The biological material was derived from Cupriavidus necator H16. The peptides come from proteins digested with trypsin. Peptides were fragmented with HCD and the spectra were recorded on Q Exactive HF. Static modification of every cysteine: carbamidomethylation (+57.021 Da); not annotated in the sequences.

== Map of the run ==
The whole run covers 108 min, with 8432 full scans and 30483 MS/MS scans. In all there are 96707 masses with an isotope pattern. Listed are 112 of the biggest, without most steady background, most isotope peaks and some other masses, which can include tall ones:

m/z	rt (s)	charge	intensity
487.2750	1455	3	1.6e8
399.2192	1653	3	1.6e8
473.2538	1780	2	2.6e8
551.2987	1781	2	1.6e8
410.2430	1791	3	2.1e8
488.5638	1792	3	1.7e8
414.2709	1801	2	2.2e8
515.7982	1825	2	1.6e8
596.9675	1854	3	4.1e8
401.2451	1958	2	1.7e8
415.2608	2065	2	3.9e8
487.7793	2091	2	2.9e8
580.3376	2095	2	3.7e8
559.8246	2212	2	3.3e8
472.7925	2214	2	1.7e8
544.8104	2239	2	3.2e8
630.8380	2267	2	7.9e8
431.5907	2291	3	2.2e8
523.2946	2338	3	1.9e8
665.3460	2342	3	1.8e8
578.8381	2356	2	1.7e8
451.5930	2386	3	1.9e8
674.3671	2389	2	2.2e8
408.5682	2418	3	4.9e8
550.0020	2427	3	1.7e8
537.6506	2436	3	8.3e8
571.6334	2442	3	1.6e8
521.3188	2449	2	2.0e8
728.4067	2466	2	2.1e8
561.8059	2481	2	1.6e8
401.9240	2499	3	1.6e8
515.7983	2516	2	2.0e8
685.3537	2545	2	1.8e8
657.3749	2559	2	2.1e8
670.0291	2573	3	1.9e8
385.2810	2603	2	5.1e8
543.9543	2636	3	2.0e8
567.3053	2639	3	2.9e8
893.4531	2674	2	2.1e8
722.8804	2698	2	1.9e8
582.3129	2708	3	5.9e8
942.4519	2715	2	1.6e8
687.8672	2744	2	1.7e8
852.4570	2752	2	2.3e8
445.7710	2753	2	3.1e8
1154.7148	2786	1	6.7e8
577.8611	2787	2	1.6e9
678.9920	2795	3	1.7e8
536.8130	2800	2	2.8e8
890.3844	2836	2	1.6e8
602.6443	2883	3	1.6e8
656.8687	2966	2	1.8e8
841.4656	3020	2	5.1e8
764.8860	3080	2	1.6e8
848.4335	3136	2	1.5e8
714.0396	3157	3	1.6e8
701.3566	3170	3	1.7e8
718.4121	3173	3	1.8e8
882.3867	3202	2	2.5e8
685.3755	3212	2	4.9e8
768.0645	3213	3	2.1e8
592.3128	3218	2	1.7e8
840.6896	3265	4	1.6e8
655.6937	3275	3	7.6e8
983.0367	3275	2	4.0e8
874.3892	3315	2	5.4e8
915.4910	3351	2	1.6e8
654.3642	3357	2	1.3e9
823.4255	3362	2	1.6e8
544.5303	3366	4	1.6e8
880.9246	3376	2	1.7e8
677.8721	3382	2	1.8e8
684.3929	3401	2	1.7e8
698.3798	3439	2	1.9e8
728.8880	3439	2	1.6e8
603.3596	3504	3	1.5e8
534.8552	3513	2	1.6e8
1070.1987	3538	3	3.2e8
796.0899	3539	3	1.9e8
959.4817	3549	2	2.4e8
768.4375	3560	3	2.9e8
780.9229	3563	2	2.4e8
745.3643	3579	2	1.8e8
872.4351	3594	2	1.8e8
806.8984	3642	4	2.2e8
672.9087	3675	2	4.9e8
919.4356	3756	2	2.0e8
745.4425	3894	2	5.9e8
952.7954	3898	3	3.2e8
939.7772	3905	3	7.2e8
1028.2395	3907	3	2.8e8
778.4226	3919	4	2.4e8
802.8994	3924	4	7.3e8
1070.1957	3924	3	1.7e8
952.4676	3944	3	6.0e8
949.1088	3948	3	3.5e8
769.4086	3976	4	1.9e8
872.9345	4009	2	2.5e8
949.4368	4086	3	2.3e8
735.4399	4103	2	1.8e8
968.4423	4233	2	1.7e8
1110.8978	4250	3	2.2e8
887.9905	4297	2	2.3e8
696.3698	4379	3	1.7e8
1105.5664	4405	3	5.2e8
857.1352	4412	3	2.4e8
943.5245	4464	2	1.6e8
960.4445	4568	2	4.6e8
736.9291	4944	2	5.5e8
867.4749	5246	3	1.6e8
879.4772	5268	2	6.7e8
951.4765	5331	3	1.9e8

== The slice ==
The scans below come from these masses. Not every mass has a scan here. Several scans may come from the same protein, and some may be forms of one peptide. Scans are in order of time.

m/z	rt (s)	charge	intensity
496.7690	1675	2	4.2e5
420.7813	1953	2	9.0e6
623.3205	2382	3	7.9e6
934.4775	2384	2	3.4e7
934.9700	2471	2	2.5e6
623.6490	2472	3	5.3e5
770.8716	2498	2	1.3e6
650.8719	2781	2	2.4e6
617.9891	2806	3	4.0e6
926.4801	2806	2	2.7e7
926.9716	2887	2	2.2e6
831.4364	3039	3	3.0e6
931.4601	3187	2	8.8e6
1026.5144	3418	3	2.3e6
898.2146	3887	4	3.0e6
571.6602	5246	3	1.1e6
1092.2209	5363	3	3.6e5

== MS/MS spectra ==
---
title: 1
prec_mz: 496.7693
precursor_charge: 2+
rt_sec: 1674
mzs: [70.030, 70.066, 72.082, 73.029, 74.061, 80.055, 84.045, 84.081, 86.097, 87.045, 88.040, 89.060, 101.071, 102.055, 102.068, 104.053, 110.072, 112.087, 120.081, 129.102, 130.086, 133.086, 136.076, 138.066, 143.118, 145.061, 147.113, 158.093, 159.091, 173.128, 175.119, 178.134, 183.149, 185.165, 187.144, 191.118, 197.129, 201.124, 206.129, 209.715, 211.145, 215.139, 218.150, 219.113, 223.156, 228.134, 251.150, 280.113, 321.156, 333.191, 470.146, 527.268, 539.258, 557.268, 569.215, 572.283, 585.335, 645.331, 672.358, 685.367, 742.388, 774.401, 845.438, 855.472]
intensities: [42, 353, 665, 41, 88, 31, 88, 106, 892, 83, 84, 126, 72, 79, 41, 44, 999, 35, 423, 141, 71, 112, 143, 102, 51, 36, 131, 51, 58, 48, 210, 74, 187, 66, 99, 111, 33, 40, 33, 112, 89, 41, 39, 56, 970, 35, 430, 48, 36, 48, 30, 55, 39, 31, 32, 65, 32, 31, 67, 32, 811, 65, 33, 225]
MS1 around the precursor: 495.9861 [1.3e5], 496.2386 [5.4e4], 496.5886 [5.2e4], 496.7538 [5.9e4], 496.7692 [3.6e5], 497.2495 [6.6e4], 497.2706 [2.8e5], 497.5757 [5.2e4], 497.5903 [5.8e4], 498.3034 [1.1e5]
Potential peptides: {"HIGLYAYR": "99%"}
Ion assignments: [(86.097, "immonium L/I"), (110.072, "immonium H"), (112.087, "immonium R-NH3"), (136.076, "immonium Y"), (158.093, "y1-NH3"), (175.119, "y1"), (223.156, "a2"), (251.150, "b2"), (321.156, "y2-NH3"), (572.283, "y4"), (685.367, "y5"), (742.388, "y6"), (855.472, "y7")]

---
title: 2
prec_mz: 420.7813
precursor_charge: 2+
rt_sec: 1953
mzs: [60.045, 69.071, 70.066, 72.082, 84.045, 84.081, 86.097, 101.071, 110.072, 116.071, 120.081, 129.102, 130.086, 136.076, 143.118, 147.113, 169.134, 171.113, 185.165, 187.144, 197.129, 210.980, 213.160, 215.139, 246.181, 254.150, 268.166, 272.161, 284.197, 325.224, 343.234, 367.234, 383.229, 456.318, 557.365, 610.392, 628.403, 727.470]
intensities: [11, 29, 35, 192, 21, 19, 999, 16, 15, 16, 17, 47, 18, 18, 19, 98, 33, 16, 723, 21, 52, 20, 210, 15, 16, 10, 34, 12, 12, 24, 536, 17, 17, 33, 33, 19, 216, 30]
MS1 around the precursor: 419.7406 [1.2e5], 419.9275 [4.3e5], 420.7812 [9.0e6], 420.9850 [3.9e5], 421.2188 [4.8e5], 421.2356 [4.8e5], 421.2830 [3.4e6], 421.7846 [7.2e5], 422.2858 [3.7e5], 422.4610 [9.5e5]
Potential peptides: {"IVATIPVK": "99%"}
Ion assignments: [(70.066, "immonium P"), (72.082, "immonium V"), (84.081, "immonium K-NH3"), (86.097, "immonium L/I"), (129.102, "y1-H2O"), (130.086, "y1-NH3"), (143.118, "internal VA-CO"), (147.113, "y1"), (169.134, "internal PV-CO"), (171.113, "internal VA"), (185.165, "a2"), (187.144, "internal TI-CO"), (197.129, "internal PV"), (213.160, "b2"), (215.139, "internal TI"), (246.181, "y2"), (254.150, "internal VAT-H2O"), (272.161, "internal VAT"), (284.197, "b3"), (325.224, "y3-H2O"), (343.234, "y3"), (367.234, "b4-H2O"), (383.229, "internal ATIP"), (456.318, "y4"), (557.365, "y5"), (610.392, "y6-H2O"), (628.403, "y6"), (727.470, "y7")]

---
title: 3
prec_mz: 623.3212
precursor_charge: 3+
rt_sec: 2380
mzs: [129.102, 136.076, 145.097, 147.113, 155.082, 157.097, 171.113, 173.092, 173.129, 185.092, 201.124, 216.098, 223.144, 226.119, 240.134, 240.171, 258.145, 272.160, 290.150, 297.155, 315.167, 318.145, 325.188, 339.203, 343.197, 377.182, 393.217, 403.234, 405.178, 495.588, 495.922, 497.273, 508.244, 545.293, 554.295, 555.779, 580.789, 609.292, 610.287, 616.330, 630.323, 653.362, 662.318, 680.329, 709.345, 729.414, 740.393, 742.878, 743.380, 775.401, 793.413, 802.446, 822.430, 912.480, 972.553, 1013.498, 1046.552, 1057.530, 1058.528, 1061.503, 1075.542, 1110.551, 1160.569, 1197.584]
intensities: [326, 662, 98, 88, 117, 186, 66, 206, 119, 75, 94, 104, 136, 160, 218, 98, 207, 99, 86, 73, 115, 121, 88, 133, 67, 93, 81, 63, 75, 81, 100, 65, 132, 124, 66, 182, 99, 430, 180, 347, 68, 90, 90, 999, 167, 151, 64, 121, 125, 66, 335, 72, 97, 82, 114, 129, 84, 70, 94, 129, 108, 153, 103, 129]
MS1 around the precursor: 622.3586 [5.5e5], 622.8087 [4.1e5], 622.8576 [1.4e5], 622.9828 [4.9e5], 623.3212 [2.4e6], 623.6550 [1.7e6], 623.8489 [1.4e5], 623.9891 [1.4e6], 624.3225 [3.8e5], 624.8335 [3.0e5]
Potential peptides: {"GVTVNTVSPGYIATDM[Oxidation]VK": "99%"}
Ion assignments: [(129.102, "a2"), (136.076, "immonium Y"), (145.097, "internal AT-CO"), (147.113, "y1"), (155.082, "internal PG"), (157.097, "b2"), (173.092, "internal AT"), (173.129, "internal VT-CO"), (185.092, "internal SP"), (201.124, "internal VT"), (216.098, "internal NT"), (240.134, "b3-H2O"), (258.145, "b3"), (297.155, "internal TVN-H2O"), (315.167, "internal TVN"), (318.145, "internal PGY"), (339.203, "b4-H2O"), (393.217, "y3"), (405.178, "internal SPGY"), (508.244, "y4"), (545.293, "y5-CH4SO"), (554.295, "b6-H2O"), (555.779, "y10++"), (609.292, "y5"), (616.330, "y6-CH4SO"), (653.362, "b7-H2O"), (662.318, "y6-H2O"), (680.329, "y6"), (729.414, "y7-CH4SO"), (740.393, "b8-H2O"), (775.401, "y7-H2O"), (793.413, "y7"), (912.480, "b10"), (1013.498, "y9"), (1046.552, "y10-CH4SO"), (1057.530, "b11-H2O"), (1075.542, "b11"), (1110.551, "y10"), (1197.584, "y11")]

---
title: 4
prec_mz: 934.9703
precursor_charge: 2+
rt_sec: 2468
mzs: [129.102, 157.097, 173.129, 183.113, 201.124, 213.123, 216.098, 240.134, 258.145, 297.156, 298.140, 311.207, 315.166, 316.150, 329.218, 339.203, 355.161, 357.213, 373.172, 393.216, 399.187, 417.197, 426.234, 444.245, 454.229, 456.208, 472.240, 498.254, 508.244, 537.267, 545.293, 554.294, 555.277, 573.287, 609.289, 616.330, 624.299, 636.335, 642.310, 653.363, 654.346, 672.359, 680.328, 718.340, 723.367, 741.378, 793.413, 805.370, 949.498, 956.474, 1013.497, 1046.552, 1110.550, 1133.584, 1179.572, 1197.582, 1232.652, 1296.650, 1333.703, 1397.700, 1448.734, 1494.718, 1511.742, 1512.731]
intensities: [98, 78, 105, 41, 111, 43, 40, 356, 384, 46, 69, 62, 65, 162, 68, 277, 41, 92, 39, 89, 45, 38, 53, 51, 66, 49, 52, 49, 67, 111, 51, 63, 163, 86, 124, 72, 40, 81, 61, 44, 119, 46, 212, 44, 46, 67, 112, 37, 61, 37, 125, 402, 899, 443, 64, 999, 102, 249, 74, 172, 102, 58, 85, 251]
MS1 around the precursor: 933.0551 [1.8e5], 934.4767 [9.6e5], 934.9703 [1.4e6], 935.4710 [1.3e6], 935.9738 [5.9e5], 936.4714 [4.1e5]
Against scan 3, the neutral mass is about 0.98 Da heavier. The peaks in common include that scan's y3, y4, y5, y6, y7, y9, y10 and y11.
Potential peptides: {"GVTVN[Deamidated]TVSPGYIATDM[Oxidation]VK": "99%"}
Ion assignments: [(129.102, "a2"), (157.097, "b2"), (173.129, "internal VT-CO"), (183.113, "internal VT-H2O"), (201.124, "internal VT"), (240.134, "b3-H2O"), (258.145, "b3"), (298.140, "internal TVN[Deamidated]-H2O"), (316.150, "internal TVN[Deamidated]"), (329.218, "a4"), (339.203, "b4-H2O"), (357.213, "b4"), (393.216, "y3"), (417.197, "internal TVN[Deamidated]T"), (444.245, "a5"), (454.229, "b5-H2O"), (472.240, "b5"), (508.244, "y4"), (545.293, "a6"), (555.277, "b6-H2O"), (573.287, "b6"), (609.289, "y5"), (616.330, "y6-CH4SO"), (654.346, "b7-H2O"), (672.359, "b7"), (680.328, "y6"), (741.378, "b8-H2O"), (793.413, "y7"), (949.498, "y9-CH4SO"), (956.474, "y8"), (1013.497, "y9"), (1046.552, "y10-CH4SO"), (1110.550, "y10"), (1133.584, "y11-CH4SO"), (1179.572, "y11-H2O"), (1197.582, "y11"), (1232.652, "y12-CH4SO"), (1296.650, "y12"), (1333.703, "y13-CH4SO"), (1397.700, "y13"), (1448.734, "y14-CH4SO"), (1494.718, "y14-H2O"), (1512.731, "y14")]

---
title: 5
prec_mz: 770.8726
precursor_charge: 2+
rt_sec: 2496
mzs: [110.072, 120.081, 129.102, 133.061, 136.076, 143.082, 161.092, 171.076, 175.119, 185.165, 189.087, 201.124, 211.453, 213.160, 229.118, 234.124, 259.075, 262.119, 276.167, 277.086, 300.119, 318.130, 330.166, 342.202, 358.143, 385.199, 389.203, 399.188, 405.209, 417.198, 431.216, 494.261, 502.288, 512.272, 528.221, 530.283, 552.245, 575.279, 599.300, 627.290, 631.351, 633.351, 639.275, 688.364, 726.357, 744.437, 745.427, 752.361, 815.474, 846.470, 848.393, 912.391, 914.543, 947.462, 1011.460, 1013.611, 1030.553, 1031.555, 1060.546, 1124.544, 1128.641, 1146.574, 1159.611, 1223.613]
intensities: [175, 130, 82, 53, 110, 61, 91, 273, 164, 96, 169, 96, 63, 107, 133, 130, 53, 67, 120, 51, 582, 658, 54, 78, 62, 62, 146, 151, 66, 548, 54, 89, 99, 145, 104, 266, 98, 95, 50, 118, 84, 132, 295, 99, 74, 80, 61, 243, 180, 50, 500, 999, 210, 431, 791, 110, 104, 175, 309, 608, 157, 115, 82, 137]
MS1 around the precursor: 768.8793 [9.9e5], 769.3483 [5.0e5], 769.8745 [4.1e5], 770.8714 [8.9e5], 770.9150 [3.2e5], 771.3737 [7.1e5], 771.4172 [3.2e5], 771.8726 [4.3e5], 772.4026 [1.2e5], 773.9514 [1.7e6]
Potential peptides: {"STEVLVCLSM[Oxidation]ETR": "99%"}
Ion assignments: [(161.092, "a2"), (171.076, "b2-H2O"), (175.119, "y1"), (185.165, "internal VL-CO"), (189.087, "b2"), (201.124, "internal LS"), (213.160, "internal VL"), (229.118, "internal EV"), (259.075, "internal M[Oxidation]E-H2O"), (276.167, "y2"), (277.086, "internal M[Oxidation]E"), (300.119, "b3-H2O"), (318.130, "b3"), (330.166, "internal TEV"), (342.202, "internal EVL"), (389.203, "a4"), (399.188, "b4-H2O"), (405.209, "y3"), (417.198, "b4"), (502.288, "a5"), (512.272, "b5-H2O"), (530.283, "b5"), (552.245, "y4"), (575.279, "y5-CH4SO"), (639.275, "y5"), (688.364, "y6-CH4SO"), (752.361, "y6"), (848.393, "y7-CH4SO"), (912.391, "y7"), (947.462, "y8-CH4SO"), (1011.460, "y8"), (1060.546, "y9-CH4SO"), (1124.544, "y9"), (1159.611, "y10-CH4SO"), (1223.613, "y10")]
Further peaks fit a co-eluting peptide: GFAHDVVALSAGIQR [z=2] - b5 528.221, b6 627.290, y6 631.351, b7 726.357, y7 744.437, y8 815.474, y9 914.543, y10 1013.611, y11 1128.641

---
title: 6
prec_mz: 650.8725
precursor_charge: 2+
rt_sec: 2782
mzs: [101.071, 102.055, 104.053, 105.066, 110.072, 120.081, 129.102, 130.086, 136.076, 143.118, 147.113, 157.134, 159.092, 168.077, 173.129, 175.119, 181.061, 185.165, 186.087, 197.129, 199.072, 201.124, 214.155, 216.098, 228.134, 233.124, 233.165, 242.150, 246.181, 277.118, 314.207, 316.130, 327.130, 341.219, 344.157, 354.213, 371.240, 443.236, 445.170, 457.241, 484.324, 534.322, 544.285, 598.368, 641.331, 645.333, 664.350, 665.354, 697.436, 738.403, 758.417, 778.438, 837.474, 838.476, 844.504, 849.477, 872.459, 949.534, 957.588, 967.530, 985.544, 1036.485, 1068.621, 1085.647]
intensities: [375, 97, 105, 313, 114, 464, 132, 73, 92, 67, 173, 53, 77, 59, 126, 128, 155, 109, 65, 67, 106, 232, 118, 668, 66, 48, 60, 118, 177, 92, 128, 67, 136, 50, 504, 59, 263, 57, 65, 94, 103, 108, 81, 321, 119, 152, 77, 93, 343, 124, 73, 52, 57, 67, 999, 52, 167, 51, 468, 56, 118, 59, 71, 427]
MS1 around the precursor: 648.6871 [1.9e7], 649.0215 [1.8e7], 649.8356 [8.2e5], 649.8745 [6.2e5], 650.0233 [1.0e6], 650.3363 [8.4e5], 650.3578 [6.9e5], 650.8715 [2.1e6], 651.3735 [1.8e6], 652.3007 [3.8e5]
Potential peptides: {"SQQIFVNLPVR": "99%"}
Ion assignments: [(101.071, "immonium Q"), (120.081, "immonium F"), (175.119, "y1"), (197.129, "internal PV"), (199.072, "b2-NH3"), (214.155, "internal QI-CO"), (216.098, "b2"), (228.134, "internal NL"), (242.150, "internal QI"), (327.130, "b3-NH3"), (344.157, "b3"), (354.213, "y3-NH3"), (371.240, "y3"), (457.241, "b4"), (484.324, "y4"), (598.368, "y5"), (697.436, "y6"), (844.504, "y7"), (957.588, "y8"), (1068.621, "y9-NH3"), (1085.647, "y9")]

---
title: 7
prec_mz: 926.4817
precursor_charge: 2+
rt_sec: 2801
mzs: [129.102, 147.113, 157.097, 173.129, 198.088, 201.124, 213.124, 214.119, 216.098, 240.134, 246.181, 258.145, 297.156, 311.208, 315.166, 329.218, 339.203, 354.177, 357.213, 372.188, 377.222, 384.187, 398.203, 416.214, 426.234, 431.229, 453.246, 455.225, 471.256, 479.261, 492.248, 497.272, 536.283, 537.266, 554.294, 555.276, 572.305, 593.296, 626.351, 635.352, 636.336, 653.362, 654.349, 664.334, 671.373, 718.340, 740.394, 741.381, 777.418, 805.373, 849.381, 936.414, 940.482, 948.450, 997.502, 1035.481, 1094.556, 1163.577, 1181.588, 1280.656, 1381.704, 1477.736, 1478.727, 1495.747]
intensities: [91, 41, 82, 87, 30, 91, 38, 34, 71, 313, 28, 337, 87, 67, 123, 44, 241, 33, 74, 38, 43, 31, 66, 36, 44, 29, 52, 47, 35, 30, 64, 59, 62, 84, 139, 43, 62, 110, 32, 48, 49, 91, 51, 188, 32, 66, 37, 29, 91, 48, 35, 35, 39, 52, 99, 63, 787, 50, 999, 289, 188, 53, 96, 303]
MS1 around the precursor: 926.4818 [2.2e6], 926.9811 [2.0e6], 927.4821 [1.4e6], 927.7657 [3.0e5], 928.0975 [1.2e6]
Compared with scan 3, this peptide measures about 15.99 Da lighter. Shared peaks include that scan's b2, b3 and y1. Moved by the same mass: scan 3's y3 to 377.222, y4 to 492.248, y5 to 593.296, y6 to 664.334, y7 to 777.418.
Potential peptides: {"GVTVNTVSPGYIATDMVK": "99%"}
Ion assignments: [(129.102, "a2"), (147.113, "y1"), (157.097, "b2"), (173.129, "internal VT-CO"), (198.088, "internal NT-H2O"), (201.124, "internal VT"), (214.119, "internal VN"), (216.098, "internal NT"), (240.134, "b3-H2O"), (246.181, "y2"), (258.145, "b3"), (297.156, "internal TVN-H2O"), (315.166, "internal TVN"), (329.218, "a4"), (339.203, "b4-H2O"), (357.213, "b4"), (377.222, "y3"), (416.214, "internal TVNT"), (431.229, "internal PGYI"), (453.246, "b5-H2O"), (471.256, "b5"), (492.248, "y4"), (554.294, "b6-H2O"), (555.276, "b6-NH3"), (572.305, "b6"), (593.296, "y5"), (653.362, "b7-H2O"), (654.349, "b7-NH3"), (664.334, "y6"), (671.373, "b7"), (740.394, "b8-H2O"), (741.381, "b8-NH3"), (777.418, "y7"), (940.482, "y8"), (997.502, "y9"), (1094.556, "y10"), (1163.577, "y11-H2O"), (1181.588, "y11"), (1280.656, "y12"), (1381.704, "y13"), (1477.736, "y14-H2O"), (1478.727, "y14-NH3"), (1495.747, "y14")]

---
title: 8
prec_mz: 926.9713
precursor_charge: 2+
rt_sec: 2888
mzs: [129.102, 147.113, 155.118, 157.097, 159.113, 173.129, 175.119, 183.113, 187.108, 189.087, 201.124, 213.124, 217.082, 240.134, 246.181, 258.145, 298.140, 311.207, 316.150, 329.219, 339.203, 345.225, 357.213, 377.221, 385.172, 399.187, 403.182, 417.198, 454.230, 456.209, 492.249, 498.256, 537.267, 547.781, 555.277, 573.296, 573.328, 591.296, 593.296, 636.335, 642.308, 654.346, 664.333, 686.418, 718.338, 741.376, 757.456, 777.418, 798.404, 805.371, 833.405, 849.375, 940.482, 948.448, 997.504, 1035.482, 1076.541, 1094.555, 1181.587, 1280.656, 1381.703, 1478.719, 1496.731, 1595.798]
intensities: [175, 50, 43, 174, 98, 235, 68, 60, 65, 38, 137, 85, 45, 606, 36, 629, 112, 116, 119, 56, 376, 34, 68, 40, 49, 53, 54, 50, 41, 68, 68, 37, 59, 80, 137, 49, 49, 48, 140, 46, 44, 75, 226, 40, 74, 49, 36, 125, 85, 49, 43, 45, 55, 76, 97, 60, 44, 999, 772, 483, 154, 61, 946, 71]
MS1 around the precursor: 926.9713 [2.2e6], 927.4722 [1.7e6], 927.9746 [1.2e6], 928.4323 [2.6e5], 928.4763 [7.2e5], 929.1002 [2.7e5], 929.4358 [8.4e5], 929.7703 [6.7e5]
Compared with scan 7, this peptide measures about 0.98 Da heavier. Shared peaks include that scan's y6, y7, y8, y9, y10, y11, y12 and y13. Moved by the same mass: that scan's y14 to 1496.731.
Potential peptides: {"GVTVN[Deamidated]TVSPGYIATDMVK": "99%"}
Ion assignments: [(129.102, "a2"), (147.113, "y1"), (157.097, "b2"), (159.113, "internal VS-CO"), (173.129, "internal VT-CO"), (183.113, "internal VT-H2O"), (187.108, "internal VS"), (189.087, "internal N[Deamidated]T-CO"), (201.124, "internal VT"), (217.082, "internal N[Deamidated]T"), (240.134, "b3-H2O"), (246.181, "y2"), (258.145, "b3"), (298.140, "internal TVN[Deamidated]-H2O"), (316.150, "internal TVN[Deamidated]"), (329.219, "a4"), (339.203, "b4-H2O"), (357.213, "b4"), (377.221, "y3"), (403.182, "internal N[Deamidated]TVS"), (417.198, "internal TVN[Deamidated]T"), (454.230, "b5-H2O"), (492.249, "y4"), (547.781, "y10++"), (555.277, "b6-H2O"), (591.296, "y11++"), (593.296, "y5"), (654.346, "b7-H2O"), (664.333, "y6"), (741.376, "b8-H2O"), (777.418, "y7"), (798.404, "y15++"), (940.482, "y8"), (997.504, "y9"), (1094.555, "y10"), (1181.587, "y11"), (1280.656, "y12"), (1381.703, "y13"), (1478.719, "y14-H2O"), (1496.731, "y14"), (1595.798, "y15")]

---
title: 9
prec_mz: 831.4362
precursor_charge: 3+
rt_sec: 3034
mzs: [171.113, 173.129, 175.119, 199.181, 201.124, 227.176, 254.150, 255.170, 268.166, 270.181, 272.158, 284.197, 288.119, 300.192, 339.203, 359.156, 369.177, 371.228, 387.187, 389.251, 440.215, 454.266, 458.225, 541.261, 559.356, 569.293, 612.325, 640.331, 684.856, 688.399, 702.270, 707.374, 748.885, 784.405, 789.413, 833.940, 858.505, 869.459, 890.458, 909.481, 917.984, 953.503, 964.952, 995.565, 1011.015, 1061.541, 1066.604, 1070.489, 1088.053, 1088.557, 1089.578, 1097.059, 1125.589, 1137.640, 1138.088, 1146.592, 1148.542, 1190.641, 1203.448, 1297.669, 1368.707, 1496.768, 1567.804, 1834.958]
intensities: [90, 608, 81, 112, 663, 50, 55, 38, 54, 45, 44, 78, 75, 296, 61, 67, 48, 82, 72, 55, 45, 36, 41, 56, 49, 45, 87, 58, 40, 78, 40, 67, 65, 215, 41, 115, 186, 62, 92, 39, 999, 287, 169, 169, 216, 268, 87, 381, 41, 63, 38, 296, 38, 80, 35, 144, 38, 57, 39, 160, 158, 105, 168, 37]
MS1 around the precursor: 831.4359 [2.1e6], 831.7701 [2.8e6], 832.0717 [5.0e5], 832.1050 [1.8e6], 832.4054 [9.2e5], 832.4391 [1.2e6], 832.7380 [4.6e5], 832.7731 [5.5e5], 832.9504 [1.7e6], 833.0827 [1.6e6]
Potential peptides: {"TVVATDAPAVAQACAAHGIEAVLTR": "99%"}
Ion assignments: [(171.113, "internal VA"), (173.129, "a2"), (175.119, "y1"), (201.124, "b2"), (254.150, "internal VAT-H2O"), (268.166, "internal PAV"), (270.181, "internal VVA"), (272.158, "internal VAT"), (284.197, "internal AVL"), (288.119, "internal ATD"), (300.192, "b3"), (339.203, "internal APAV"), (359.156, "internal ATDA"), (371.228, "b4"), (387.187, "internal VATD"), (389.251, "y3"), (454.266, "b5-H2O"), (559.356, "y5"), (569.293, "b6-H2O"), (640.331, "b7-H2O"), (684.856, "y13++"), (688.399, "y6"), (748.885, "y14++"), (784.405, "y15++"), (833.940, "y16++"), (858.505, "y8"), (869.459, "y17++"), (917.984, "y18++"), (953.503, "y19++"), (995.565, "y9"), (1011.015, "y20++"), (1061.541, "y21++"), (1066.604, "y10"), (1088.053, "y22-H2O++"), (1088.557, "y22-H2O++ isotope"), (1097.059, "y22++"), (1137.640, "y11"), (1138.088, "y23-NH3++"), (1146.592, "y23++"), (1297.669, "y12"), (1368.707, "y13"), (1496.768, "y14"), (1567.804, "y15"), (1834.958, "y18")]

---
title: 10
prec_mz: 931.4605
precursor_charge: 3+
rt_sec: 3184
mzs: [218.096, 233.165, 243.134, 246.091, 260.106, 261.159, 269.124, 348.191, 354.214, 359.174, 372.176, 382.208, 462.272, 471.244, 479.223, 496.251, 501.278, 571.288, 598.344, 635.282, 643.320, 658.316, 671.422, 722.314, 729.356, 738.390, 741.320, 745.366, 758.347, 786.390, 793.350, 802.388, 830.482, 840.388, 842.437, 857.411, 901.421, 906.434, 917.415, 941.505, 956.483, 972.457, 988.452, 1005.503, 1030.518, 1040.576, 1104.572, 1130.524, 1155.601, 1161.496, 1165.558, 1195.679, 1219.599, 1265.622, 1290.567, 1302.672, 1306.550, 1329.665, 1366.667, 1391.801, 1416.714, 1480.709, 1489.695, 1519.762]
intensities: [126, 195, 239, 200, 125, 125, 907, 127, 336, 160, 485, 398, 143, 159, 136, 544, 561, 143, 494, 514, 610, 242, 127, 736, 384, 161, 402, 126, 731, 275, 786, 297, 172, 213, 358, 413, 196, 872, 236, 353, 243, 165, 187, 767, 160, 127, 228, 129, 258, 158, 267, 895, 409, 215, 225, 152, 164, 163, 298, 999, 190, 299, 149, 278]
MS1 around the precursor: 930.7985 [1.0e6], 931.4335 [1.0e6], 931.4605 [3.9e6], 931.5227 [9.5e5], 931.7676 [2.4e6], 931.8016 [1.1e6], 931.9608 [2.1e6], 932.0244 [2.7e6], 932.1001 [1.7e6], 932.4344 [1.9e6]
Potential peptides: none found
Seems to contain ions of: NM[Oxidation]ITGAAQMDGAILVCSAADGPMPQTR [z=3] - y4 501.278, y7 786.390, y8 901.421, y9 972.457, y11 1130.524

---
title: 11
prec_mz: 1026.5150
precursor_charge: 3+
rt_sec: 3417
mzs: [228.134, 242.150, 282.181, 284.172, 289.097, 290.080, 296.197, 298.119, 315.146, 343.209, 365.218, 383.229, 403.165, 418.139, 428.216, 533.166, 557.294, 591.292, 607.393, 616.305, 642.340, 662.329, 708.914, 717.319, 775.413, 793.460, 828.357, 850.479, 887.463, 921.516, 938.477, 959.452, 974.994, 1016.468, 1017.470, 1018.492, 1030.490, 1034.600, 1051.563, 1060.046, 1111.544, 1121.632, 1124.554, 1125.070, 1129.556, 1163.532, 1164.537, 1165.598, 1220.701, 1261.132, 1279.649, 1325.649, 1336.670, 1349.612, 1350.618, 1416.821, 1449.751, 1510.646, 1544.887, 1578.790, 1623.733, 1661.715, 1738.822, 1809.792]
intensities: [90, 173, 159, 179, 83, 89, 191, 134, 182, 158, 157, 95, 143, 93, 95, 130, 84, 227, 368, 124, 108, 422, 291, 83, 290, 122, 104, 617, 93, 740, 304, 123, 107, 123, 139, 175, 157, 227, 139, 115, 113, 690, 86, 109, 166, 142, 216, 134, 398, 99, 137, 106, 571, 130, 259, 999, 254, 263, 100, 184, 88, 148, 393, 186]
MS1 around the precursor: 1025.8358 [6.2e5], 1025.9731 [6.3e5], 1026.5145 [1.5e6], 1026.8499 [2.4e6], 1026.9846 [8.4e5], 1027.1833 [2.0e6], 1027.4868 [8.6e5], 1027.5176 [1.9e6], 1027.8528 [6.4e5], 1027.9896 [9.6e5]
Potential peptides: {"LSVQECLEAVDECGAPVVSIAGGEPLLHK": "99%"}
Ion assignments: [(228.134, "internal VQ"), (242.150, "internal IAG"), (282.181, "b3-H2O"), (284.172, "y2"), (289.097, "internal CGA"), (290.080, "internal EC"), (296.197, "internal PVV"), (383.229, "internal PVVS"), (403.165, "internal ECL"), (418.139, "internal QEC"), (557.294, "b5"), (607.393, "y5"), (708.914, "y14++"), (717.319, "b6"), (793.460, "y7"), (850.479, "y8"), (921.516, "y9"), (959.452, "b8"), (974.994, "y19++"), (1030.490, "b9"), (1034.600, "y10"), (1060.046, "y21++"), (1111.544, "b10-H2O"), (1121.632, "y11"), (1129.556, "b10"), (1220.701, "y12"), (1261.132, "y24++"), (1325.649, "y25++"), (1416.821, "y14"), (1544.887, "y16"), (1661.715, "b15")]
Further peaks fit a co-eluting peptide: WQCELGNNLYIAGDMLR [z=2] - b2 315.146, y5 591.292, y6 662.329, y7 775.413, y8 938.477, y9 1051.563, y10 1165.598, y11 1279.649, y12 1336.670, y13 1449.751, y14 1578.790, y15 1738.822

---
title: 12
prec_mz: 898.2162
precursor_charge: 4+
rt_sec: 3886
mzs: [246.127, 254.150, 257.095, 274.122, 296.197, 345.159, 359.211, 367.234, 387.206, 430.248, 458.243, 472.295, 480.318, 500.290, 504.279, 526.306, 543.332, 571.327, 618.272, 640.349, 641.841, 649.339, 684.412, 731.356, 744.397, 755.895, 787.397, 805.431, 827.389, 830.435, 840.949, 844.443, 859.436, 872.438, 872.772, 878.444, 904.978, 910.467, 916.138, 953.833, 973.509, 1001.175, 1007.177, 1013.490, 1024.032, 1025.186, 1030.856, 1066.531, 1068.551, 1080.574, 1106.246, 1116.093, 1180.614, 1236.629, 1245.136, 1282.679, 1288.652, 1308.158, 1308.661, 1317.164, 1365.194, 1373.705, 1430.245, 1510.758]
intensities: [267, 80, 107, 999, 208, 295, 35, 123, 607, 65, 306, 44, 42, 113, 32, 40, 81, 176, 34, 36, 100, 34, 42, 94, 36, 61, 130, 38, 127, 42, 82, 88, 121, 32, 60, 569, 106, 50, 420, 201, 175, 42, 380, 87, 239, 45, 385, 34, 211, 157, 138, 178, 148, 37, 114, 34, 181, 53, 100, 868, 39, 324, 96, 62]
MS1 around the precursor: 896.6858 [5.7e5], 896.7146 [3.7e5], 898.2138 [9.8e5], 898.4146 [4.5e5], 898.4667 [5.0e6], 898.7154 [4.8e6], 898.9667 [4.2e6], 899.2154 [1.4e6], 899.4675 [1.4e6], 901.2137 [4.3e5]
Potential peptides: {"LCILACLIGSEEALTHQAVIDRLPEPGETIDR": "99%"}
Ion assignments: [(246.127, "a2"), (274.122, "b2"), (345.159, "internal LAC"), (359.211, "a3"), (387.206, "b3"), (458.243, "internal CILA"), (472.295, "a4"), (500.290, "b4"), (504.279, "y4"), (543.332, "a5"), (571.327, "b5"), (641.841, "y11++"), (649.339, "y17+++"), (731.356, "b6"), (744.397, "y20+++"), (755.895, "y13++"), (787.397, "y7"), (805.431, "y14++"), (840.949, "y15++"), (844.443, "b7"), (859.436, "y23+++"), (878.444, "y24+++"), (904.978, "y16++"), (916.138, "y25+++"), (953.833, "y26+++"), (973.509, "y17++"), (1007.177, "y27+++"), (1013.490, "y9"), (1024.032, "y18++"), (1030.856, "y28+++"), (1068.551, "y29+++"), (1080.574, "y19++"), (1106.246, "y30+++"), (1116.093, "y20++"), (1180.614, "y21++"), (1236.629, "y22-NH3++"), (1245.136, "y22++"), (1282.679, "y11"), (1288.652, "y23++"), (1308.158, "y24-H2O++"), (1308.661, "y24-H2O++ isotope"), (1317.164, "y24++"), (1365.194, "y25-NH3++"), (1373.705, "y25++"), (1430.245, "y26++")]

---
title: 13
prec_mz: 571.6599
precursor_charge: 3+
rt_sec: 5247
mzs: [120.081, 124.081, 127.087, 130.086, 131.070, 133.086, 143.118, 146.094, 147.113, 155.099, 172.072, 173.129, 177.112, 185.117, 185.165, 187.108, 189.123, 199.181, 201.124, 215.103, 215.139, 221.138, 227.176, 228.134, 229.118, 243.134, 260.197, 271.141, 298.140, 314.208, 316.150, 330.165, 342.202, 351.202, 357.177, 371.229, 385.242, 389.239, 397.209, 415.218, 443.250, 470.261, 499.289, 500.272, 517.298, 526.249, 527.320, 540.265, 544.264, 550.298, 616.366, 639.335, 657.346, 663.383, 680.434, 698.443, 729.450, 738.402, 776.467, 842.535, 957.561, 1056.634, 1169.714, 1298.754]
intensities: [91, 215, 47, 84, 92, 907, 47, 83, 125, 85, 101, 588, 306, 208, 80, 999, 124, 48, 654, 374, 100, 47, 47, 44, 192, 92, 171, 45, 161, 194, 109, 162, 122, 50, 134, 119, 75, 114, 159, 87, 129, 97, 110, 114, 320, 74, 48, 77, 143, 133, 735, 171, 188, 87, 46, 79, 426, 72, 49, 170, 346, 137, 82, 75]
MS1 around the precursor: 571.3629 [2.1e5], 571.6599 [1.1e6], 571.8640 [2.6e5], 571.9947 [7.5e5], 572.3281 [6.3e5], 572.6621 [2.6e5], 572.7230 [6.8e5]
Potential peptides: {"DVTVELVDLLVQELK": "99%"}
Ion assignments: [(130.086, "y1-NH3"), (147.113, "y1"), (173.129, "internal VT-CO"), (187.108, "a2"), (199.181, "internal LL-CO"), (201.124, "internal VT"), (215.103, "b2"), (215.139, "internal EL-CO"), (227.176, "internal LL"), (228.134, "internal VQ"), (229.118, "internal VE"), (243.134, "internal EL"), (260.197, "y2"), (298.140, "b3-H2O"), (316.150, "b3"), (330.165, "internal TVE"), (342.202, "internal VEL"), (357.177, "internal VQE"), (371.229, "y3-H2O"), (389.239, "y3"), (397.209, "b4-H2O"), (415.218, "b4"), (443.250, "internal TVEL"), (470.261, "internal LVQE"), (499.289, "y4-H2O"), (500.272, "y4-NH3"), (517.298, "y4"), (526.249, "b5-H2O"), (544.264, "b5"), (616.366, "y5"), (639.335, "b6-H2O"), (657.346, "b6"), (729.450, "y6"), (738.402, "b7-H2O"), (842.535, "y7"), (957.561, "y8"), (1056.634, "y9"), (1169.714, "y10"), (1298.754, "y11")]
Further peaks fit a co-eluting peptide: GNVIDLAVGVIIGAAFGK [z=3] - b2 172.072, b3 271.141, y3 351.202, y6 550.298, y7 663.383, y8 776.467

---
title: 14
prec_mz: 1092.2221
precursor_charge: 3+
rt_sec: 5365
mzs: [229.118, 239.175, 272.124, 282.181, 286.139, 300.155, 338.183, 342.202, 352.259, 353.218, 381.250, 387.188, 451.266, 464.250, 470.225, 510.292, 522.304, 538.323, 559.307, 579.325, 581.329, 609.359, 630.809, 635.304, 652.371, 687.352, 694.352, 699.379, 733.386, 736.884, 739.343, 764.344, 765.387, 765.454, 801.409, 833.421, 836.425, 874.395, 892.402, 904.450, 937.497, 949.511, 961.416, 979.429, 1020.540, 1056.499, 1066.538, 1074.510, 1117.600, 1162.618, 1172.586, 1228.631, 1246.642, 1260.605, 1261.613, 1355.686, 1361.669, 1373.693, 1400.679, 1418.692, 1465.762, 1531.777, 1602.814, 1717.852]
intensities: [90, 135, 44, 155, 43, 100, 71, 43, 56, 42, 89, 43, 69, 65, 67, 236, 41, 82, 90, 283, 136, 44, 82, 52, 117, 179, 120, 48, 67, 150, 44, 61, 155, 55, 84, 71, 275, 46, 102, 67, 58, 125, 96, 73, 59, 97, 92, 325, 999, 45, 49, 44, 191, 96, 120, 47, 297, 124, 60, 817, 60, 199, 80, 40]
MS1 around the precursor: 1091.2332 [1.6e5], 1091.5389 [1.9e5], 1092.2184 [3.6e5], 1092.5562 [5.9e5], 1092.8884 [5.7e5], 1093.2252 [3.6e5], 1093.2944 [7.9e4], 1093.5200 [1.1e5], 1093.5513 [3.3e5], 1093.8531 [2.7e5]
Potential peptides: {"DLGTTFEQSIPALVEAALGDEPALAADGALYR": "99%"}
Ion assignments: [(229.118, "b2"), (272.124, "internal EAA"), (282.181, "internal IPA"), (286.139, "b3"), (300.155, "internal VEA"), (338.183, "y2"), (342.202, "internal LVE"), (353.218, "internal PALA"), (381.250, "internal PALV"), (387.188, "b4"), (451.266, "y3"), (470.225, "b5-H2O"), (510.292, "internal PALVE"), (522.304, "y4"), (559.307, "y11++"), (579.325, "y5"), (581.329, "internal PALVEA"), (635.304, "b6"), (694.352, "y6"), (764.344, "b7"), (765.387, "y7"), (836.425, "y8"), (874.395, "b8-H2O"), (892.402, "b8"), (949.511, "y9"), (979.429, "b9"), (1020.540, "y10"), (1074.510, "b10-H2O"), (1117.600, "y11"), (1228.631, "y12-H2O"), (1246.642, "y12"), (1260.605, "b12"), (1261.613, "b12 isotope"), (1355.686, "b13-H2O"), (1361.669, "y13"), (1373.693, "b13"), (1400.679, "y14-H2O"), (1418.692, "y14"), (1531.777, "y15"), (1602.814, "y16")]

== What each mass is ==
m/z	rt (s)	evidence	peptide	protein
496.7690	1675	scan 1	HIGLYAYR	kdsB
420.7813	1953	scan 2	IVATIPVK	phaB
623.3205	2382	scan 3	GVTVNTVSPGYIATDM[Oxidation]VK	phaB
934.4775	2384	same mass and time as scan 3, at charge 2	GVTVNTVSPGYIATDM[Oxidation]VK	phaB
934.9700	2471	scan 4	GVTVN[Deamidated]TVSPGYIATDM[Oxidation]VK	phaB
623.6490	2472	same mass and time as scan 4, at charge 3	GVTVN[Deamidated]TVSPGYIATDM[Oxidation]VK	phaB
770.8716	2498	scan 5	STEVLVCLSM[Oxidation]ETR	gloA5
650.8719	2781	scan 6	SQQIFVNLPVR	gloA5
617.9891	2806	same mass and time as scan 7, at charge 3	GVTVNTVSPGYIATDMVK	phaB
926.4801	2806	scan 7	GVTVNTVSPGYIATDMVK	phaB
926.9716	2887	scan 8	GVTVN[Deamidated]TVSPGYIATDMVK	phaB
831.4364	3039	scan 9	TVVATDAPAVAQACAAHGIEAVLTR	kdsB
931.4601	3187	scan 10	not assigned	-
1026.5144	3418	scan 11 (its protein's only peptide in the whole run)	LSVQECLEAVDECGAPVVSIAGGEPLLHK	hpnH (rests on one peptide)
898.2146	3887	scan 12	LCILACLIGSEEALTHQAVIDRLPEPGETIDR	Transcriptional regulator, Fur-family (Q0KF73)
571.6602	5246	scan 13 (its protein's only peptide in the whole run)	DVTVELVDLLVQELK	Type I restriction enzyme endonuclease subunit (Q0KFR3) (rests on one peptide)
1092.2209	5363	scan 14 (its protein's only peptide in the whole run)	DLGTTFEQSIPALVEAALGDEPALAADGALYR	Acyl-CoA dehydrogenase (Q0K3C3) (rests on one peptide)

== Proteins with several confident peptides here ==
- Scans 1 and 9: 2 peptides of 3-deoxy-manno-octulosonate cytidylyltransferase (kdsB, Q0KE19). These scans cover residues 48-72 and 194-201 of its 269 residues.
- Scans 2, 3, 4, 7 and 8: 2 peptides of Acetoacetyl-CoA reductase (phaB, P14697). These scans cover residues 175-192 and 202-209 of its 246 residues.
- Scans 5 and 6: 2 peptides of Glyoxalase/bleomycin resistance/extradiol dioxygenase family protein (gloA5, Q0JYY7). These scans cover residues 2-12 and 70-82 of its 136 residues.